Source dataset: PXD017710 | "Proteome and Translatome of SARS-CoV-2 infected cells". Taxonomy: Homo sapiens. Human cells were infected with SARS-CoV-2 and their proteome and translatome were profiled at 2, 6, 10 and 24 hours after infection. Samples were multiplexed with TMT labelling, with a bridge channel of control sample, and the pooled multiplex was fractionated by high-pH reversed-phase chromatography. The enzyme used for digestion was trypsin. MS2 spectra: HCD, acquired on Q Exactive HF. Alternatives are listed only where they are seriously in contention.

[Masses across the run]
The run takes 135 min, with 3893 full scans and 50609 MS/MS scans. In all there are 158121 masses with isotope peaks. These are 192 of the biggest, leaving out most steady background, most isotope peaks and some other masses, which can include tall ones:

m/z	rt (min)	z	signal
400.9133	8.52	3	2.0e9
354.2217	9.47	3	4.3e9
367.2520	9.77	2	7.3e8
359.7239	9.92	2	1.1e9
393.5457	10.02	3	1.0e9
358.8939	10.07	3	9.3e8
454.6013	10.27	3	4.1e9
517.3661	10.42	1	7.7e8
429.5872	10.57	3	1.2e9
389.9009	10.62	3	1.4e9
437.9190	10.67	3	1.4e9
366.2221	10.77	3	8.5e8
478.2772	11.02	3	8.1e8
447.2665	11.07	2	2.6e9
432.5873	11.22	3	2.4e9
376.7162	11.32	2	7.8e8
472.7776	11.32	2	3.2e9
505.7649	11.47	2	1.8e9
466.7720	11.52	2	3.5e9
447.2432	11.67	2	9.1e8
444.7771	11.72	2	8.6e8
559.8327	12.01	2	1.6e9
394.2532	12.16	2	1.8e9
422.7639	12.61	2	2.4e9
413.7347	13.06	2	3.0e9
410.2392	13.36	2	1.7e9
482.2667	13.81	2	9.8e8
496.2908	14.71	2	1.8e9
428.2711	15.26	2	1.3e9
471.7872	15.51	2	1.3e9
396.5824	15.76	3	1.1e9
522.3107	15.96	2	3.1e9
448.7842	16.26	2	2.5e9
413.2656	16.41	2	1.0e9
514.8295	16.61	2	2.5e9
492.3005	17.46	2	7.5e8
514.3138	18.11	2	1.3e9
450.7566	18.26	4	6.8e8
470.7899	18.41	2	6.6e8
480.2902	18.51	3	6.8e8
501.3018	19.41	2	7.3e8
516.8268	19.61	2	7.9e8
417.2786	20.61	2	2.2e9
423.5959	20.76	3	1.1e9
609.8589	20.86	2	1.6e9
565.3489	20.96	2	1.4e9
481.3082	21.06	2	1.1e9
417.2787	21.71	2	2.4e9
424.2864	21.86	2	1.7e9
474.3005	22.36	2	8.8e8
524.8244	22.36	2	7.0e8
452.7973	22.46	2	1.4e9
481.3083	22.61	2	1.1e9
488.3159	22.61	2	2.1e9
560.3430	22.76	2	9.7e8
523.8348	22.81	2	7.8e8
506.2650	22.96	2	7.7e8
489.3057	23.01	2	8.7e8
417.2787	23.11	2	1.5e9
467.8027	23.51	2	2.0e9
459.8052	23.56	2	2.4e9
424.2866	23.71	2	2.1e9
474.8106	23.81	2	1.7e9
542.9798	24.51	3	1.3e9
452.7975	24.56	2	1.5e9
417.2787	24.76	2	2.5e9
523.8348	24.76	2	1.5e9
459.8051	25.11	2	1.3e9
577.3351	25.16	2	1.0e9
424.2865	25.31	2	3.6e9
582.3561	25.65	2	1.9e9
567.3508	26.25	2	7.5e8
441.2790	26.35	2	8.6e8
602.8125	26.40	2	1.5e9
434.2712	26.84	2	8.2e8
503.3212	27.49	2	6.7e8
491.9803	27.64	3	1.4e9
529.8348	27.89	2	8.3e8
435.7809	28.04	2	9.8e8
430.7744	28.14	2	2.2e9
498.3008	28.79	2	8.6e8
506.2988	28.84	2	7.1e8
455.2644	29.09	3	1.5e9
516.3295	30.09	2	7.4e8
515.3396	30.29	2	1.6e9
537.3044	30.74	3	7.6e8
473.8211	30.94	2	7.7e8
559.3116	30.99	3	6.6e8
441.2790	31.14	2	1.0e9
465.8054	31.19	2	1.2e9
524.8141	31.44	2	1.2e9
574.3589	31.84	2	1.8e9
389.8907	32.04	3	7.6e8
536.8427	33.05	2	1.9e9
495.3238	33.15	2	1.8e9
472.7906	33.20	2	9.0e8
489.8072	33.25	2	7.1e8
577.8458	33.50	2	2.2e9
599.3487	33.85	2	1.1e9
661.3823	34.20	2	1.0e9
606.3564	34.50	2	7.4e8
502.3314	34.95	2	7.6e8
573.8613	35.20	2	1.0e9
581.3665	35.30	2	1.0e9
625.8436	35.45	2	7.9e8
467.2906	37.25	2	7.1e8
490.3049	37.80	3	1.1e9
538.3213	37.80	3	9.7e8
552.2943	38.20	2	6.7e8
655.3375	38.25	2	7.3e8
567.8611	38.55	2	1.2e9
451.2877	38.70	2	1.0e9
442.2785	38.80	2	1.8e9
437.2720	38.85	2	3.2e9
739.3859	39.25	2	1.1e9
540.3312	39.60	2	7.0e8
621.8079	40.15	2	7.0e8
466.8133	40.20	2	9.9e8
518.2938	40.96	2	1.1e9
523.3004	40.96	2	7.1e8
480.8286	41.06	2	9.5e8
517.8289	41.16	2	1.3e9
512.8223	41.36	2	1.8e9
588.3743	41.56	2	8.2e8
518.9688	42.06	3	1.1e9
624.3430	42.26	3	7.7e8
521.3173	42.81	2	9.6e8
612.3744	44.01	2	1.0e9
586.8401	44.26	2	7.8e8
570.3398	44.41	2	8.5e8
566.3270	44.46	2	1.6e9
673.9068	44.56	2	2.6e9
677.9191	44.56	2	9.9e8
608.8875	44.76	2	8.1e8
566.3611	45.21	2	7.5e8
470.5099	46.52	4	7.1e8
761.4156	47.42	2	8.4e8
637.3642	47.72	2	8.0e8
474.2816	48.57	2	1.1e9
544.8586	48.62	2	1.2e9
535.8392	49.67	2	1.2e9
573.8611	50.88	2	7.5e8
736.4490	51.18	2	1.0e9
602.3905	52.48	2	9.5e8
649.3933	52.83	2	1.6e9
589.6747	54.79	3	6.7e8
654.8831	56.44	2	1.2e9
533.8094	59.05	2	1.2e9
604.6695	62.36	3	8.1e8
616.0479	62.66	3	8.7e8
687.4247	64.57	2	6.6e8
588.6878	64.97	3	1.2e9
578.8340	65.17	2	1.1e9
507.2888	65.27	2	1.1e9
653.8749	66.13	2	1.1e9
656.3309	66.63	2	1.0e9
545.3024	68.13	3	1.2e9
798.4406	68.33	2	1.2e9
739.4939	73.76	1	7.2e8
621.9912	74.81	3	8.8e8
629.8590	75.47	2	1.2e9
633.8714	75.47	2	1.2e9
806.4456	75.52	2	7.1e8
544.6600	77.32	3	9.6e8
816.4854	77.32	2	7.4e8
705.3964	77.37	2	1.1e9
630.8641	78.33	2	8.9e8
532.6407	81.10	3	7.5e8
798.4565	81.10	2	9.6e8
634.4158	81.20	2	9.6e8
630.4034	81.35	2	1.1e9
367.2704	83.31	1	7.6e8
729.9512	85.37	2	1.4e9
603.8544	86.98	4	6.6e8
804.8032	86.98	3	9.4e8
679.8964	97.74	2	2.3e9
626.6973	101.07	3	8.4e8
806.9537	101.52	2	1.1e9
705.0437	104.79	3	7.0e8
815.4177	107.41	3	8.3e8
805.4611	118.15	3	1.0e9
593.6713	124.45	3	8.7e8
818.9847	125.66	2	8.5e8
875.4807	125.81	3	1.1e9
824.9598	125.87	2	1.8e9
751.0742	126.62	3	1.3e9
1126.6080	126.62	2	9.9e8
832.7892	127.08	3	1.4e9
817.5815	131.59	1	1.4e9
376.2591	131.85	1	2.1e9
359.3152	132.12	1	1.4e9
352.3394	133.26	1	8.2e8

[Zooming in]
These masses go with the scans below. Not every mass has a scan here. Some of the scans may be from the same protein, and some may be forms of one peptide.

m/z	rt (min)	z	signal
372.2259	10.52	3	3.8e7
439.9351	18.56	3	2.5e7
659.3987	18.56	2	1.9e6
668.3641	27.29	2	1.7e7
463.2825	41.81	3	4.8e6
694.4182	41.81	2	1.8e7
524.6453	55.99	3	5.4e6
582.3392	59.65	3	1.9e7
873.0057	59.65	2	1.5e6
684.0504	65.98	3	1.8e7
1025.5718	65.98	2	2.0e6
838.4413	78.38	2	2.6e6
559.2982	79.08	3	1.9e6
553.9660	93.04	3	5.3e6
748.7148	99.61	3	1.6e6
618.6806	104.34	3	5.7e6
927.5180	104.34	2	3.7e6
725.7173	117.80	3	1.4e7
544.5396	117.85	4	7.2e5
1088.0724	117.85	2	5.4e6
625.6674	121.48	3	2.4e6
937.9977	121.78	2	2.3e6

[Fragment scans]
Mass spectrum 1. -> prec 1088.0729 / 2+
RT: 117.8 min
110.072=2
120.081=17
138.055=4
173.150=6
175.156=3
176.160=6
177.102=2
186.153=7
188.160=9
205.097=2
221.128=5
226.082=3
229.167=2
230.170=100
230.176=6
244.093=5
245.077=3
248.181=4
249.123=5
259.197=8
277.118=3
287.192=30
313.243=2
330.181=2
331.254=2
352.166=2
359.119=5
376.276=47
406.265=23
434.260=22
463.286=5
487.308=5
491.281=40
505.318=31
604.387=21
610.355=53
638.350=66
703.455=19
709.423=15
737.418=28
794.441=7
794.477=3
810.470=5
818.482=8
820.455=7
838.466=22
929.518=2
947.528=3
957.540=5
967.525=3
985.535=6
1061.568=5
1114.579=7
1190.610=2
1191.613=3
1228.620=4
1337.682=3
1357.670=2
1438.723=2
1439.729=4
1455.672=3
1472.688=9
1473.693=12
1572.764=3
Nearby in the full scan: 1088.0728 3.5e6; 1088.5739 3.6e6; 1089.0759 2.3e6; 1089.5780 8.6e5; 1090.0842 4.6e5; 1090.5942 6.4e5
Fragment annotation: y(1) +K[TMT6plex] (376.276), y(2) +E (505.318), y(3) +V (604.387), y(4) +V (703.455), y(5) +D (818.482), y(6) +E (947.528), y(7) +N (1061.568), y(8) +E (1190.610), y(9) +F (1337.682), y(10) +T (1438.723), b(1) +[TMT6plex]-G (287.192), b(2) +F (434.260), b(3) +G (491.281), b(4) +F (638.350), b(5) +V (737.418), b(6) +T (838.466), b(7) +F (985.535), b(8) +E (1114.579), b(9) +N (1228.620), b(10) +E (1357.670), b(11) +D (1472.688), y(2)-18 (487.308), y(6)-18 (929.518), b(6)-18 (820.455), b(7)-18 (967.525), b(11)-17 (1455.672), a(1) (259.197), a(2) (406.265), a(3) (463.286), a(4) (610.355), a(5) (709.423), a(6) (810.470), a(7) (957.540), int FG-28 (177.102), int FG (205.097), int TF-28 (221.128), int EN-18 (226.082), int EN (244.093), int ED (245.077), int TF (249.123), int FE (277.118), int FGF (352.166), int NED (359.119), Imm-F (120.081), cleaved tag (230.170), y(8)+i (1191.613), b(11)+i (1473.693)
Ranking:
1) [TMT6plex]-GFGFVTFENEDVVEK[TMT6plex] [0.99]

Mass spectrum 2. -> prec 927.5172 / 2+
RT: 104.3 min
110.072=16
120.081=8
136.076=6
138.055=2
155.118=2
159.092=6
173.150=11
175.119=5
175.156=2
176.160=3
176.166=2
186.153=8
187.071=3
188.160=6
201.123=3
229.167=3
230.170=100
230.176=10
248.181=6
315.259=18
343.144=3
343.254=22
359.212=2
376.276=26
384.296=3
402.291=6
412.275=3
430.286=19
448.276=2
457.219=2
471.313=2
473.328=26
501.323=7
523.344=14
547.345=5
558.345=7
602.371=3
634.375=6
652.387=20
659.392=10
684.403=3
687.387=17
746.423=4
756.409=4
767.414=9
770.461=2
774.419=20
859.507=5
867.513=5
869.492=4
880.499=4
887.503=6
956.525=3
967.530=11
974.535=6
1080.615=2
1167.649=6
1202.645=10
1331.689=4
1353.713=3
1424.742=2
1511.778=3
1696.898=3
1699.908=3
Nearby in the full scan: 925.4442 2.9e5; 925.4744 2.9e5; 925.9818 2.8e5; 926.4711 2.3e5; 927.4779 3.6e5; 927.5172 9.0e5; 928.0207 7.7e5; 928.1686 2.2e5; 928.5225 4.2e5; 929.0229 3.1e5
Fragment annotation: y(1) +K[TMT6plex] (376.276), y(2) +F (523.344), y(3) +E (652.387), y(4) +D (767.414), y(5) +L (880.499), y(6) +S (967.530), y(7) +I (1080.615), y(8) +S (1167.649), y(10) +GE (1353.713), y(11) +A (1424.742), y(12) +S (1511.778), b(1) +[TMT6plex]-L (343.254), b(2) +S (430.286), b(3) +A (501.323), b(4) +G (558.345), b(5) +E (687.387), b(6) +S (774.419), b(7) +I (887.503), b(8) +S (974.535), b(10) +LD (1202.645), b(11) +E (1331.689), y(3)-18 (634.375), b(2)-18 (412.275), b(6)-18 (756.409), b(7)-18 (869.492), b(8)-18 (956.525), a(1) (315.259), a(2) (402.291), a(3) (473.328), a(5) (659.392), a(6) (746.423), a(7) (859.507), int GE (187.071), int SI (201.123), Imm-F (120.081), cleaved tag (230.170)
Ranking:
1) [TMT6plex]-LSAGESISLDEFK[TMT6plex] [0.99]

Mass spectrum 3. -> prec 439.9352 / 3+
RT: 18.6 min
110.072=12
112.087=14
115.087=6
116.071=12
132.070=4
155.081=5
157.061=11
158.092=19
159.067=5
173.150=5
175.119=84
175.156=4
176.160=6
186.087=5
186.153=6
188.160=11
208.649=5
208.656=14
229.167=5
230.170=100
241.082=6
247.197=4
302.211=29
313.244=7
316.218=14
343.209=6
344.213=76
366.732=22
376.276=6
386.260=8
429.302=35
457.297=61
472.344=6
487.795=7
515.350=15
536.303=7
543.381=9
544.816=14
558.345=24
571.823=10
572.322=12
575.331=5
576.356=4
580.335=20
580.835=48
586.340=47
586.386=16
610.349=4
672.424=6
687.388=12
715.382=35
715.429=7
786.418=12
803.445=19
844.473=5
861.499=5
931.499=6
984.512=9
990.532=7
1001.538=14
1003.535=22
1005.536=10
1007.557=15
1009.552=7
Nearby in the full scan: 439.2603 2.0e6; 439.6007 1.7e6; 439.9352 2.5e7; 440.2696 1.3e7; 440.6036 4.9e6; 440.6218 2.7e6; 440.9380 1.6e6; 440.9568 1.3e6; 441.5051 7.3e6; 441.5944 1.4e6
Fragment annotation: y(1) +R (175.119), y(3)^2 +AK[TMT6plex] (302.211), y(4)^2 +E (366.732), y(5) +E (861.499), y(6)^2 +L (487.795), b(1) +[TMT6plex]-N (344.213), b(2) +L (457.297), b(3) +E (586.340), b(4) +E (715.382), b(5) +A (786.418), y(1)-17 (158.092), y(2)-17 (515.350), y(3)-17 (586.386), y(4)-17 (715.429), y(5)-17 (844.473), a(1) (316.218), a(2) (429.302), a(3) (558.345), a(4) (687.388), Imm-R-17 (112.087), cleaved tag (230.170)
Ranking:
1) [TMT6plex]-NLEEAK[TMT6plex]R [0.99]

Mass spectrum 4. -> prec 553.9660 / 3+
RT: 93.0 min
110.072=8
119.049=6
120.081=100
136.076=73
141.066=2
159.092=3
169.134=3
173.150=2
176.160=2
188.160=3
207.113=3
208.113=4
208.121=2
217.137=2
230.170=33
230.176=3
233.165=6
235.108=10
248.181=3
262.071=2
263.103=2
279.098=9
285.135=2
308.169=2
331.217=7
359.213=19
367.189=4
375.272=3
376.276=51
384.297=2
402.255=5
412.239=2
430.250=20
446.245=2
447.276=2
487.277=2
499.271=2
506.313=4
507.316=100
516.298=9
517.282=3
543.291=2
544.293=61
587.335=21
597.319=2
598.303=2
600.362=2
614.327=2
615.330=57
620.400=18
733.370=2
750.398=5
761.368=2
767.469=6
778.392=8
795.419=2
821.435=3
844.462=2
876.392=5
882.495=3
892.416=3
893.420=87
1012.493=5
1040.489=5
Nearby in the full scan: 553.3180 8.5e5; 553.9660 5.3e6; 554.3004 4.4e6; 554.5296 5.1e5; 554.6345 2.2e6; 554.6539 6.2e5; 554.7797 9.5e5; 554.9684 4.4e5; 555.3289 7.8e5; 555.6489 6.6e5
Fragment annotation: y(1) +K[TMT6plex] (376.276), y(2) +M (507.316), y(3) +I (620.400), y(4) +F (767.469), y(5) +D (882.495), b(1) +[TMT6plex]-E (359.213), b(2) +A (430.250), b(3) +N (544.293), b(4) +A (615.330), b(5) +Y (778.392), b(6) +D (893.420), b(7) +F (1040.489), b(2)-18 (412.239), b(4)-18 (597.319), b(4)-17 (598.303), b(5)-17 (761.368), b(6)-17 (876.392), a(1) (331.217), a(2) (402.255), a(3) (516.298), a(4) (587.335), a(5) (750.398), a(7) (1012.493), int AY-28 (207.113), int AY (235.108), int DF (263.103), int YD (279.098), Imm-F (120.081), Imm-Y (136.076), cleaved tag (230.170)
Ranking:
1) [TMT6plex]-EANAYDFIMK[TMT6plex] [0.99]

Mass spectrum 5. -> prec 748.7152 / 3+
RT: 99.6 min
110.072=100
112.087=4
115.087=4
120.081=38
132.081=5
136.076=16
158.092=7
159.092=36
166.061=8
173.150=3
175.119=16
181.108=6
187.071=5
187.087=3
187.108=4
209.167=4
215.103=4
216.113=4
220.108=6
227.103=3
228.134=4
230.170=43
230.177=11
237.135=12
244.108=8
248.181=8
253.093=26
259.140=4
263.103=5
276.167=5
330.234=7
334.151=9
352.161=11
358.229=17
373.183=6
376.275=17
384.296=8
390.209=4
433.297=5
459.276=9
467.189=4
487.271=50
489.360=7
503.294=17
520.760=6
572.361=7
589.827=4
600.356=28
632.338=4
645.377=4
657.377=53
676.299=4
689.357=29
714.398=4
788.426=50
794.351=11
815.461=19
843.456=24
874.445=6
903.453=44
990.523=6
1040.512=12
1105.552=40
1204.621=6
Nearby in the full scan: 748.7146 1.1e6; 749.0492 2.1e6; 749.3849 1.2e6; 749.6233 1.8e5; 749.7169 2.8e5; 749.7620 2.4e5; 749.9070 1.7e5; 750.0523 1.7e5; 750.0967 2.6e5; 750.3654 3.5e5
Fragment annotation: y(1) +R (175.119), y(2) +T (276.167), y(3) +N (390.209), y(4) +L (503.294), y(5) +E (632.338), y(6) +G (689.357), y(7) +V (788.426), y(8) +D (903.453), y(9) +H (1040.512), y(9)^2 (520.760), b(1) +[TMT6plex]-Q (358.229), b(2) +E (487.271), b(3) +I (600.356), b(4) +G (657.377), b(5) +W (843.456), b(6) +F (990.523), b(7) +D (1105.552), b(8) +V (1204.621), y(1)-17 (158.092), y(2)-17 (259.140), y(3)-17 (373.183), a(1) (330.234), a(2) (459.276), a(3) (572.361), a(5) (815.461), int GE (187.071), int DV-28 (187.108), int DV (215.103), int GW-28 (216.113), int LN (228.134), int VH (237.135), int GW (244.108), int HD (253.093), int FD (263.103), int DVH (352.161), int DVHD (467.189), Imm-H (110.072), Imm-R-17 (112.087), Imm-F (120.081), Imm-W (159.092), cleaved tag (230.170)
Ranking:
1) [TMT6plex]-QEIGWFDVHDVGELNTR [0.99]

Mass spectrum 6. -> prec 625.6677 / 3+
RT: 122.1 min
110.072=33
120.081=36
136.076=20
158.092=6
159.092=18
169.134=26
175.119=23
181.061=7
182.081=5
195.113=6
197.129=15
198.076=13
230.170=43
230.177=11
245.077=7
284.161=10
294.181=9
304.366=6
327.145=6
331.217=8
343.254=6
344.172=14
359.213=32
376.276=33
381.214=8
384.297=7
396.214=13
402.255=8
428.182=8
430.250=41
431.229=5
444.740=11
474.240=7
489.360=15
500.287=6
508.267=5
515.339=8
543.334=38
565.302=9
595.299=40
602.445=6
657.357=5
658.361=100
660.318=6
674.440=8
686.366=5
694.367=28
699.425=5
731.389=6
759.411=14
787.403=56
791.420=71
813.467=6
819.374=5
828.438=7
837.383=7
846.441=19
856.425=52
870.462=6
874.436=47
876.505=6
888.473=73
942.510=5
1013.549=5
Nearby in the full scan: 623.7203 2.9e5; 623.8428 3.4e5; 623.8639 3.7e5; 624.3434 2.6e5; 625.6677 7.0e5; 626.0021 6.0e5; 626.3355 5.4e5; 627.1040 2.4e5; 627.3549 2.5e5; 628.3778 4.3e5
Fragment annotation: y(1) +R (175.119), y(3) +FW (508.267), y(4) +S (595.299), y(5) +V (694.367), y(6) +P (791.420), y(6)^2 (396.214), y(7) +P (888.473), y(7)^2 (444.740), b(1) +[TMT6plex]-E (359.213), b(2) +A (430.250), b(3) +L (543.334), b(4) +D (658.361), b(5) +E (787.403), b(6) +S (874.436), y(1)-17 (158.092), y(2)-17 (344.172), y(7)-18 (870.462), b(6)-18 (856.425), a(1) (331.217), a(2) (402.255), a(3) (515.339), a(5) (759.411), a(6) (846.441), int PV-28 (169.134), int PP (195.113), int PV (197.129), int DE (245.077), int PVS (284.161), int PPV (294.181), int PPVS (381.214), int PVSF (431.229), Imm-F (120.081), Imm-W (159.092), cleaved tag (230.170)
Ranking:
1) [TMT6plex]-EALDESIPPVSFWR [0.99]

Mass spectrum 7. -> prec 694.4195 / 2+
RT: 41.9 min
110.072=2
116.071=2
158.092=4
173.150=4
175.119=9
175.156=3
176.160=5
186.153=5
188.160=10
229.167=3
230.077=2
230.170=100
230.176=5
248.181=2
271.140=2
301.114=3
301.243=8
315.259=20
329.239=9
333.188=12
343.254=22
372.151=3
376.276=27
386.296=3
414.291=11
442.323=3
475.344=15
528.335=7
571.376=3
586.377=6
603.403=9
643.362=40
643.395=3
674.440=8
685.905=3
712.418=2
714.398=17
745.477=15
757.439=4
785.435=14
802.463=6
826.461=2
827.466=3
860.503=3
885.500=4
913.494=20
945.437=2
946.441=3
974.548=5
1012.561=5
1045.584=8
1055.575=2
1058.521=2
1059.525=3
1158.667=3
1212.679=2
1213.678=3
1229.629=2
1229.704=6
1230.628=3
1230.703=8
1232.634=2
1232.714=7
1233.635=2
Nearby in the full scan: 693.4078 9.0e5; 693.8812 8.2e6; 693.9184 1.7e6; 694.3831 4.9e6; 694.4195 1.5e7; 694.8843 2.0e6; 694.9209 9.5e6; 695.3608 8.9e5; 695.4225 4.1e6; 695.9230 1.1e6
Fragment annotation: y(1) +K[TMT6plex] (376.276), y(2) +V (475.344), y(3) +Q (603.403), y(4) +A (674.440), y(5) +A (745.477), y(6) +D (860.503), y(7) +N (974.548), y(8) +A (1045.584), b(1) +[TMT6plex]-L (343.254), b(2) +A (414.291), b(3) +N (528.335), b(4) +D (643.362), b(5) +A (714.398), b(6) +A (785.435), b(7) +Q (913.494), b(8) +V (1012.561), y(3)-17 (586.377), a(1) (315.259), a(2) (386.296), a(6) (757.439), a(7) (885.500), precursor-17^2 (685.905), int ND (230.077), int AAQ (271.140), int AND (301.114), int ANDA (372.151), cleaved tag (230.170)
Ranking:
1) [TMT6plex]-LANDAAQVK[TMT6plex] [0.99]

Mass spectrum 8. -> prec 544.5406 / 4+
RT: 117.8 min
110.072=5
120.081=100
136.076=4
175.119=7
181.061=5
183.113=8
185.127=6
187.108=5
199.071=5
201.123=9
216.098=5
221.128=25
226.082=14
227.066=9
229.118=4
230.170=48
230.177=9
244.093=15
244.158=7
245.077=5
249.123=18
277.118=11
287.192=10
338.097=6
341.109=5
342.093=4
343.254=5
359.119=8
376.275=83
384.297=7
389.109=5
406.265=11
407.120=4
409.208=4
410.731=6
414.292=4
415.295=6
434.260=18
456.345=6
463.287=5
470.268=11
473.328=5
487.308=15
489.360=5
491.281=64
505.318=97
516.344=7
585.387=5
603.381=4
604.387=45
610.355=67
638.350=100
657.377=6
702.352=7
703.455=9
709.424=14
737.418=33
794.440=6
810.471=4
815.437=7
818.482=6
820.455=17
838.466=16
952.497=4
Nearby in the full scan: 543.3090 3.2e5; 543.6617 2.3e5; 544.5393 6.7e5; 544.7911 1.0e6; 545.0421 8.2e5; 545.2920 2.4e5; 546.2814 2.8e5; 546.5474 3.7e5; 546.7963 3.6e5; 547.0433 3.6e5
The same neutral mass as scan 1, in a different charge state and at about the same time. Shared peaks include that scan's b(4), b(5), b(6), y(1), y(2), y(3), y(4) and y(5).
Fragment annotation: y(1) +K[TMT6plex] (376.275), y(2) +E (505.318), y(3) +V (604.387), y(4) +V (703.455), y(5) +D (818.482), b(1) +[TMT6plex]-G (287.192), b(2) +F (434.260), b(3) +G (491.281), b(4) +F (638.350), b(5) +V (737.418), b(6) +T (838.466), y(2)-18 (487.308), y(2)-18^2 (244.158), b(6)-18 (820.455), a(2) (406.265), a(3) (463.287), a(4) (610.355), a(5) (709.424), a(6) (810.471), int VT-18 (183.113), int VT (201.123), int EN-28 (216.098), int TF-28 (221.128), int EN-18 (226.082), int ED-18 (227.066), int VE (229.118), int EN (244.093), int ED (245.077), int TF (249.123), int FE (277.118), int NED-18 (341.109), int NED (359.119), Imm-F (120.081), cleaved tag (230.170)
Ranking:
1) [TMT6plex]-GFGFVTFENEDVVEK[TMT6plex] [0.99]

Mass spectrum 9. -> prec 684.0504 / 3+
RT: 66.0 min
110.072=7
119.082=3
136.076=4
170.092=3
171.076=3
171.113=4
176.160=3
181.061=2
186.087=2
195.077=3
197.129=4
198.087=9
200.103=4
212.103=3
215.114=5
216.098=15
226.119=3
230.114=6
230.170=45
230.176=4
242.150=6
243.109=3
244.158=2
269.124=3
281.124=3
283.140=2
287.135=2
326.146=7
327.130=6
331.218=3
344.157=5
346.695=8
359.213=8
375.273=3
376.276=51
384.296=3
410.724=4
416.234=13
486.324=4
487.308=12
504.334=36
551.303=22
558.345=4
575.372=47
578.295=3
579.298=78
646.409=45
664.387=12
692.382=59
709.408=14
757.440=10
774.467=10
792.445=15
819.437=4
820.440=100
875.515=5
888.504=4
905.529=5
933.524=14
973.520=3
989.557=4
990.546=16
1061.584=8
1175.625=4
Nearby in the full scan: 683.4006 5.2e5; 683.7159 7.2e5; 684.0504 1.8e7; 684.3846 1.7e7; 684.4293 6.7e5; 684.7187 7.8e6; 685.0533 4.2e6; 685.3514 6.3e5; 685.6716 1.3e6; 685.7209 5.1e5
Fragment annotation: y(1) +K[TMT6plex] (376.276), y(2) +Q (504.334), y(3) +A (575.372), y(4) +A (646.409), y(5) +Q (774.467), y(6) +T (875.515), y(7) +N (989.557), b(1) +[TMT6plex]-E (359.213), b(2) +G (416.234), b(3) +Y (579.298), b(4) +L (692.382), b(5) +Q (820.440), b(6) +I (933.524), b(7) +G (990.546), b(8) +A (1061.584), b(9) +N (1175.625), y(2)-18 (486.324), y(2)-17 (487.308), y(2)-17^2 (244.158), y(3)-17 (558.345), y(5)-17 (757.440), b(7)-17 (973.520), a(1) (331.218), a(3) (551.303), a(4) (664.387), a(5) (792.445), a(6) (905.529), int IG (171.113), int AN (186.087), int NT-18 (198.087), int QA (200.103), int TQ-18 (212.103), int NT (216.098), int TQ (230.114), int LQ (242.150), int GAN (243.109), int ANT-18 (269.124), int ANT (287.135), int NTQ-18 (326.146), int NTQ (344.157), Imm-Y (136.076), cleaved tag (230.170)
Ranking:
1) [TMT6plex]-EGYLQIGANTQAAQK[TMT6plex] [0.99]

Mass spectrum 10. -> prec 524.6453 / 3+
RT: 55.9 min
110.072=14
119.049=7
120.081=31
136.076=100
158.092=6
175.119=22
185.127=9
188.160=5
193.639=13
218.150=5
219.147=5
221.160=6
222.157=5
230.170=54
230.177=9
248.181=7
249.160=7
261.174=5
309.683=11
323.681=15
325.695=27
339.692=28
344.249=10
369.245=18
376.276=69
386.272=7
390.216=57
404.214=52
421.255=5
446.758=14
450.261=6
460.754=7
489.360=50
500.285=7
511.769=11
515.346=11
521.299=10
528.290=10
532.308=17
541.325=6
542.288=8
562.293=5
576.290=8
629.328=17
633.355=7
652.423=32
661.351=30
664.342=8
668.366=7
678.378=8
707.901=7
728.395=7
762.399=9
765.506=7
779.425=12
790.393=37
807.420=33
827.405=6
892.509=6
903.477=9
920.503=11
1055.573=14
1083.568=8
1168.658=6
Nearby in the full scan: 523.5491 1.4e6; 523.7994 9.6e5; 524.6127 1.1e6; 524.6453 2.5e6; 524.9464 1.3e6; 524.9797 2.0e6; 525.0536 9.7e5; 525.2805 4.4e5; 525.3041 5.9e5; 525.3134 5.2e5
Fragment annotation: y(1) +K[TMT6plex] (376.276), y(2) +L (489.360), y(3) +Y (652.423), y(4) +I (765.506), b(1) +[TMT6plex]-R (386.272), b(1)^2 (193.639), b(3) +YE (678.378), b(3)^2 (339.692), b(4) +E (807.420), b(4)^2 (404.214), b(5) +I (920.503), b(5)^2 (460.754), b(6) +Y (1083.568), b(6)^2 (542.288), b(2)-17 (532.308), b(3)-17 (661.351), b(4)-17 (790.393), b(5)-17 (903.477), a(4) (779.425), a(5) (892.509), a(6) (1055.573), Imm-Y (136.076), cleaved tag (230.170)
Ranking:
1) [TMT6plex]-RYEEIYLK[TMT6plex] [0.99]

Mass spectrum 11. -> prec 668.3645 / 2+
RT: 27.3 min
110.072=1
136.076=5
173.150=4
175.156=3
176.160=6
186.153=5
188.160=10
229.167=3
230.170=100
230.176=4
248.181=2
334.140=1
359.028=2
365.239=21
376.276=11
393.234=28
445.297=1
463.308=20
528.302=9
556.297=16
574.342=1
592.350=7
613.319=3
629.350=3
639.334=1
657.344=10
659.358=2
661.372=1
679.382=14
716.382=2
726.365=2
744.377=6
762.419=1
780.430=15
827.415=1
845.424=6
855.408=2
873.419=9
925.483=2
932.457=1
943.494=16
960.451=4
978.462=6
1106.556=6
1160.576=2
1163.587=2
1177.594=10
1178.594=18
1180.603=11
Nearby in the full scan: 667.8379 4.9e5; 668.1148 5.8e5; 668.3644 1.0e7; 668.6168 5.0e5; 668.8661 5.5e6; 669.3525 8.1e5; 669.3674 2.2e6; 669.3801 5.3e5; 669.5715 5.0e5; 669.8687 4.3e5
Fragment annotation: y(1) +K[TMT6plex] (376.276), y(2) +S (463.308), y(3) +E (592.350), y(4) +S (679.382), y(5) +T (780.430), y(6) +Y (943.494), b(1) +[TMT6plex]-Y (393.234), b(2) +Y (556.297), b(3) +T (657.344), b(4) +S (744.377), b(5) +E (873.419), b(6) +S (960.451), y(2)-18 (445.297), y(3)-18 (574.342), y(4)-18 (661.372), y(5)-18 (762.419), y(6)-18 (925.483), b(3)-18 (639.334), b(4)-18 (726.365), b(5)-18 (855.408), a(1) (365.239), a(2) (528.302), a(3) (629.350), a(4) (716.382), a(5) (845.424), a(6) (932.457), precursor-18^2 (659.358), Imm-Y (136.076), cleaved tag (230.170)
Ranking:
1) [TMT6plex]-YYTSESK[TMT6plex] [0.99]

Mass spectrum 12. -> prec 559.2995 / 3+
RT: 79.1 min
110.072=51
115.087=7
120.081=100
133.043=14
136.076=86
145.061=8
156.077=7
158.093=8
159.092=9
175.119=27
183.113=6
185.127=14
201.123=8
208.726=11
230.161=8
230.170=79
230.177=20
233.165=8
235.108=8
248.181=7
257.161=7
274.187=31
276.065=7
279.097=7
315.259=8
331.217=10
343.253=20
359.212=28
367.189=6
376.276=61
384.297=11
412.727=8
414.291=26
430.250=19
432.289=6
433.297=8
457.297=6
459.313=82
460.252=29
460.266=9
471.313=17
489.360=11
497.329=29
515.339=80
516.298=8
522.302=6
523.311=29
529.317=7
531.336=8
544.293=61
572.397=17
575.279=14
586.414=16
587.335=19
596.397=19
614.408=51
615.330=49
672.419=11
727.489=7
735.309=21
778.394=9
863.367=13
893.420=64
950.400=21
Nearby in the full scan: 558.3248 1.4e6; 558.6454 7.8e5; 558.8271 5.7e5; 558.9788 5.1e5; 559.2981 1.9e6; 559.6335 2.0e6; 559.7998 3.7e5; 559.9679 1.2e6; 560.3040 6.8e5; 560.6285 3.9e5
Relative to scan 4, this peptide measures about 16.00 Da heavier. Recurring here: scan 4's b(1), b(2), b(3), b(4), b(5), b(6) and y(1). Shifted by that mass: that scan's y(2) to 523.311.
Fragment annotation: y(1) +K[TMT6plex] (376.276), y(2) +M[Oxidation] (523.311), b(1) +[TMT6plex]-E (359.212), b(2) +A (430.250), b(3) +N (544.293), b(4) +A (615.330), b(5) +Y (778.394), b(6) +D (893.420), y(2)-64 (459.313), y(3)-64 (572.397), a(1) (331.217), a(3) (516.298), a(4) (587.335), Imm-F (120.081), Imm-Y (136.076), cleaved tag (230.170)
Ranking:
1) [TMT6plex]-EANAYDFIM[Oxidation]K[TMT6plex] [0.99]

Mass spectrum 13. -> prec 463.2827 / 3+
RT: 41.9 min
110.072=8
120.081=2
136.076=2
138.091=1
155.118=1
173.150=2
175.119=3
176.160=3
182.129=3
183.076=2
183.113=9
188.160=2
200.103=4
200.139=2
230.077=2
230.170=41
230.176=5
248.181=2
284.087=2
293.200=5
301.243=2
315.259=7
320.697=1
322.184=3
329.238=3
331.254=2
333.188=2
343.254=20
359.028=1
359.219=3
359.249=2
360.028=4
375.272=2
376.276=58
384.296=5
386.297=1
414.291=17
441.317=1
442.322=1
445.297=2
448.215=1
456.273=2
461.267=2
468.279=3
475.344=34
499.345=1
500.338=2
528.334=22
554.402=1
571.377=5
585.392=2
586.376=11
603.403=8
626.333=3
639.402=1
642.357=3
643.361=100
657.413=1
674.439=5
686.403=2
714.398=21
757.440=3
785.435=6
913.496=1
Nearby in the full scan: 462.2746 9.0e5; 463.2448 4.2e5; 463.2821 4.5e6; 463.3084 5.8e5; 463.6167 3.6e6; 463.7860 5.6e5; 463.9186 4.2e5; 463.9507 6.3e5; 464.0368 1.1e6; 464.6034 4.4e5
Same neutral mass as scan 7, at another charge and at about the same time. Recurring here: that scan's b(4), b(5), b(6), b(7), y(1), y(2), y(3) and y(4).
Fragment annotation: y(1) +K[TMT6plex] (376.276), y(2) +V (475.344), y(3) +Q (603.403), y(4) +A (674.439), b(1) +[TMT6plex]-L (343.254), b(2) +A (414.291), b(3) +N (528.334), b(4) +D (643.361), b(5) +A (714.398), b(6) +A (785.435), b(7) +Q (913.496), y(1)-17 (359.249), y(3)-18 (585.392), y(3)-17 (586.376), y(4)-17 (657.413), b(4)-17 (626.333), a(1) (315.259), a(2) (386.297), a(3) (500.338), a(5) (686.403), a(6) (757.440), int AQ (200.103), int ND (230.077), cleaved tag (230.170)
Ranking:
1) [TMT6plex]-LANDAAQVK[TMT6plex] [0.99]

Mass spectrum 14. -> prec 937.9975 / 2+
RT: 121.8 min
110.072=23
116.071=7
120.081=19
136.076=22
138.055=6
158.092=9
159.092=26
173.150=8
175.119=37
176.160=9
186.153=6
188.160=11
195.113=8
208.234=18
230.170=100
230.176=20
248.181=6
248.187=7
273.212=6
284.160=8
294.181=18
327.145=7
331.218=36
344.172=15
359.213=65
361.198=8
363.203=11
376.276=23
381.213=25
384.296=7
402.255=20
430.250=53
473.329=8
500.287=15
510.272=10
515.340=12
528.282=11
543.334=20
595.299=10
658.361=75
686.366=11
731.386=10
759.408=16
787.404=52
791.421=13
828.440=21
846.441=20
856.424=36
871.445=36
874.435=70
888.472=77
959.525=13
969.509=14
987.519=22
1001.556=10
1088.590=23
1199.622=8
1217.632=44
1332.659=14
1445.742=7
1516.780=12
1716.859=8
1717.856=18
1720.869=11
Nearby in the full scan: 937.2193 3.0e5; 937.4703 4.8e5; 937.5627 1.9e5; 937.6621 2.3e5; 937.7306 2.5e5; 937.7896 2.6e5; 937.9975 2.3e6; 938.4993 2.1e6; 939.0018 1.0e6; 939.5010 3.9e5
The same neutral mass as scan 6, in a different charge state and at about the same time. The peaks in common include scan 6's b(3), b(4), b(5), b(6), y(1), y(4), y(6) and y(7).
Fragment annotation: y(1) +R (175.119), y(2) +W (361.198), y(4) +SF (595.299), y(6) +PV (791.421), y(7) +P (888.472), y(8) +I (1001.556), y(9) +S (1088.590), y(10) +E (1217.632), y(11) +D (1332.659), y(12) +L (1445.742), y(13) +A (1516.780), b(1) +[TMT6plex]-E (359.213), b(2) +A (430.250), b(3) +L (543.334), b(4) +D (658.361), b(5) +E (787.404), b(6) +S (874.435), b(7) +I (987.519), y(1)-17 (158.092), y(2)-17 (344.172), y(7)-17 (871.445), y(10)-18 (1199.622), b(6)-18 (856.424), b(7)-18 (969.509), a(1) (331.218), a(2) (402.255), a(3) (515.340), a(5) (759.408), a(6) (846.441), a(7) (959.525), int PP (195.113), int PVS (284.160), int PPV (294.181), int PPVS (381.213), int PPVSF (528.282), Imm-F (120.081), Imm-W (159.092), cleaved tag (230.170)
Ranking:
1) [TMT6plex]-EALDESIPPVSFWR [0.99]

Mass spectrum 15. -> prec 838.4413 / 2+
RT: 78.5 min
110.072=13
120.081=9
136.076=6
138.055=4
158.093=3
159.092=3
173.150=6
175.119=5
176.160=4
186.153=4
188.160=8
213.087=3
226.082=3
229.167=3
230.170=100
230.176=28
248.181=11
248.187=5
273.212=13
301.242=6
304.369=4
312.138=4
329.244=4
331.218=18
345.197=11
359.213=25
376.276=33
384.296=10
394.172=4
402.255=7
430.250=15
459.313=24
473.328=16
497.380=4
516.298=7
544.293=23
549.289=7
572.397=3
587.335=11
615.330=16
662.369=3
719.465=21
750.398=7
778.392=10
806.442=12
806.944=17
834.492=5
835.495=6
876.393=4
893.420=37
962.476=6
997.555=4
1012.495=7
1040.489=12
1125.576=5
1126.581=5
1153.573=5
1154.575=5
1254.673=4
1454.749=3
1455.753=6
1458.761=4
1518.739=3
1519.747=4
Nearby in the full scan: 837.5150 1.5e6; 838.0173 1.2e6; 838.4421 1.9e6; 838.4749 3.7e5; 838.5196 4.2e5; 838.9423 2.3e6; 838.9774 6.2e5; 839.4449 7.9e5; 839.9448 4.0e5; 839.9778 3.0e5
Same neutral mass as scan 12, at another charge. The peaks in common include that scan's b(1), b(2), b(3), b(4), b(5), b(6) and y(1).
Fragment annotation: y(1) +K[TMT6plex] (376.276), b(1) +[TMT6plex]-E (359.213), b(2) +A (430.250), b(3) +N (544.293), b(4) +A (615.330), b(5) +Y (778.392), b(6) +D (893.420), b(7) +F (1040.489), b(8) +I (1153.573), y(2)-64 (459.313), y(3)-64 (572.397), y(4)-64 (719.465), y(5)-64 (834.492), y(6)-64 (997.555), b(6)-17 (876.393), a(1) (331.218), a(2) (402.255), a(3) (516.298), a(4) (587.335), a(5) (750.398), a(7) (1012.495), a(8) (1125.576), precursor-64^2 (806.442), Imm-F (120.081), Imm-Y (136.076), cleaved tag (230.170), precursor-64^2+i (806.944), a(8)+i (1126.581), b(8)+i (1154.575)
Ranking:
1) [TMT6plex]-EANAYDFIM[Oxidation]K[TMT6plex] [0.99]

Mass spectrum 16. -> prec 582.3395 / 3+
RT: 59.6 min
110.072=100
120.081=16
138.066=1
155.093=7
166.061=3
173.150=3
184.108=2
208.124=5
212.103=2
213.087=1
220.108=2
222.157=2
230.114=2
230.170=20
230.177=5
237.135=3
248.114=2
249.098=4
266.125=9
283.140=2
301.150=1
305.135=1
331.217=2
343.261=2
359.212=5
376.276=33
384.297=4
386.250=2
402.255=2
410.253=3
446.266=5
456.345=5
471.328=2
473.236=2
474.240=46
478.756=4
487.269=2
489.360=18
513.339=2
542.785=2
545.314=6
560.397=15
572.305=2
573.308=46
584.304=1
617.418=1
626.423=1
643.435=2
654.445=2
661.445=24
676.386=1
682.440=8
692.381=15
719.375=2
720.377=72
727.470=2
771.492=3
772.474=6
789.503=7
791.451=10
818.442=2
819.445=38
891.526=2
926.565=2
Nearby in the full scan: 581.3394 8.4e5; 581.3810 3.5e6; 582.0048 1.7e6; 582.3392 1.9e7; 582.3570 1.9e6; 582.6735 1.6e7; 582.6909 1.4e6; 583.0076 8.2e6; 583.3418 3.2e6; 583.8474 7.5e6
Fragment annotation: y(1) +K[TMT6plex] (376.276), y(2) +I (489.360), y(3) +A (560.397), y(4) +T (661.445), y(5) +Q (789.503), y(6) +H (926.565), b(1) +[TMT6plex]-E (359.212), b(2) +D (474.240), b(3) +V (573.308), b(4) +F (720.377), b(5) +V (819.445), b(6)^2 +H (478.756), b(7)^2 +Q (542.785), y(4)-18 (643.435), y(5)-18 (771.492), y(5)-17 (772.474), y(5)-18^2 (386.250), b(8)-18^2 (584.304), a(1) (331.217), a(3) (545.314), a(4) (692.381), a(5) (791.451), int QT-18 (212.103), int QT (230.114), int VH (237.135), int HQ (266.125), int QTA-18 (283.140), int QTA (301.150), Imm-H (110.072), Imm-F (120.081), cleaved tag (230.170)
Ranking:
1) [TMT6plex]-EDVFVHQTAIK[TMT6plex] [0.99]

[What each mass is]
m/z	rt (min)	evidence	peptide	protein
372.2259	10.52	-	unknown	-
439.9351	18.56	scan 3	[TMT6plex]-NLEEAK[TMT6plex]R	ABCB1
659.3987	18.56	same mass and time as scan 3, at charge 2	[TMT6plex]-NLEEAK[TMT6plex]R	ABCB1
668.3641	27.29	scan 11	[TMT6plex]-YYTSESK[TMT6plex]	CYB5B
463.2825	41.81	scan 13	[TMT6plex]-LANDAAQVK[TMT6plex]	ABCB1
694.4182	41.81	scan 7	[TMT6plex]-LANDAAQVK[TMT6plex]	ABCB1
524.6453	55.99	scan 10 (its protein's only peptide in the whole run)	[TMT6plex]-RYEEIYLK[TMT6plex]	RB1 (rests on one peptide)
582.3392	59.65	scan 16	[TMT6plex]-EDVFVHQTAIK[TMT6plex]	YBX1 (or a close relative)
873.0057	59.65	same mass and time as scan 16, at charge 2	[TMT6plex]-EDVFVHQTAIK[TMT6plex]	YBX1 (or a close relative)
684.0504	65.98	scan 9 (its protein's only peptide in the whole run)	[TMT6plex]-EGYLQIGANTQAAQK[TMT6plex]	CES1 (rests on one peptide)
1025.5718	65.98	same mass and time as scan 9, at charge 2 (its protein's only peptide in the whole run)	[TMT6plex]-EGYLQIGANTQAAQK[TMT6plex]	CES1 (rests on one peptide)
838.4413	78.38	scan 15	[TMT6plex]-EANAYDFIM[Oxidation]K[TMT6plex]	ABCB1
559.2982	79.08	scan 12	[TMT6plex]-EANAYDFIM[Oxidation]K[TMT6plex]	ABCB1
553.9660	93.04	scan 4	[TMT6plex]-EANAYDFIMK[TMT6plex]	ABCB1
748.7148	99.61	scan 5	[TMT6plex]-QEIGWFDVHDVGELNTR	ABCB1
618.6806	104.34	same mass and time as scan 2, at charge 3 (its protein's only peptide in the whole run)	[TMT6plex]-LSAGESISLDEFK[TMT6plex]	MICU2 (rests on one peptide)
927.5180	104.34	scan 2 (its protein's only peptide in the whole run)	[TMT6plex]-LSAGESISLDEFK[TMT6plex]	MICU2 (rests on one peptide)
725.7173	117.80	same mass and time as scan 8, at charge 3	[TMT6plex]-GFGFVTFENEDVVEK[TMT6plex]	MSI2
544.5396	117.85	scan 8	[TMT6plex]-GFGFVTFENEDVVEK[TMT6plex]	MSI2
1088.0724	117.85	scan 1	[TMT6plex]-GFGFVTFENEDVVEK[TMT6plex]	MSI2
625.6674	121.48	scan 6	[TMT6plex]-EALDESIPPVSFWR	ABCB1
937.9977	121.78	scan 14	[TMT6plex]-EALDESIPPVSFWR	ABCB1

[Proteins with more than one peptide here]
- Scans 3, 4, 5, 6, 7, 12, 13, 14 and 15: 5 peptides of ATP-dependent translocase ABCB1 (ABCB1, P08183). These scans cover residues 158-174, 280-286, 506-515, 686-699 and 818-826 of its 1280 residues.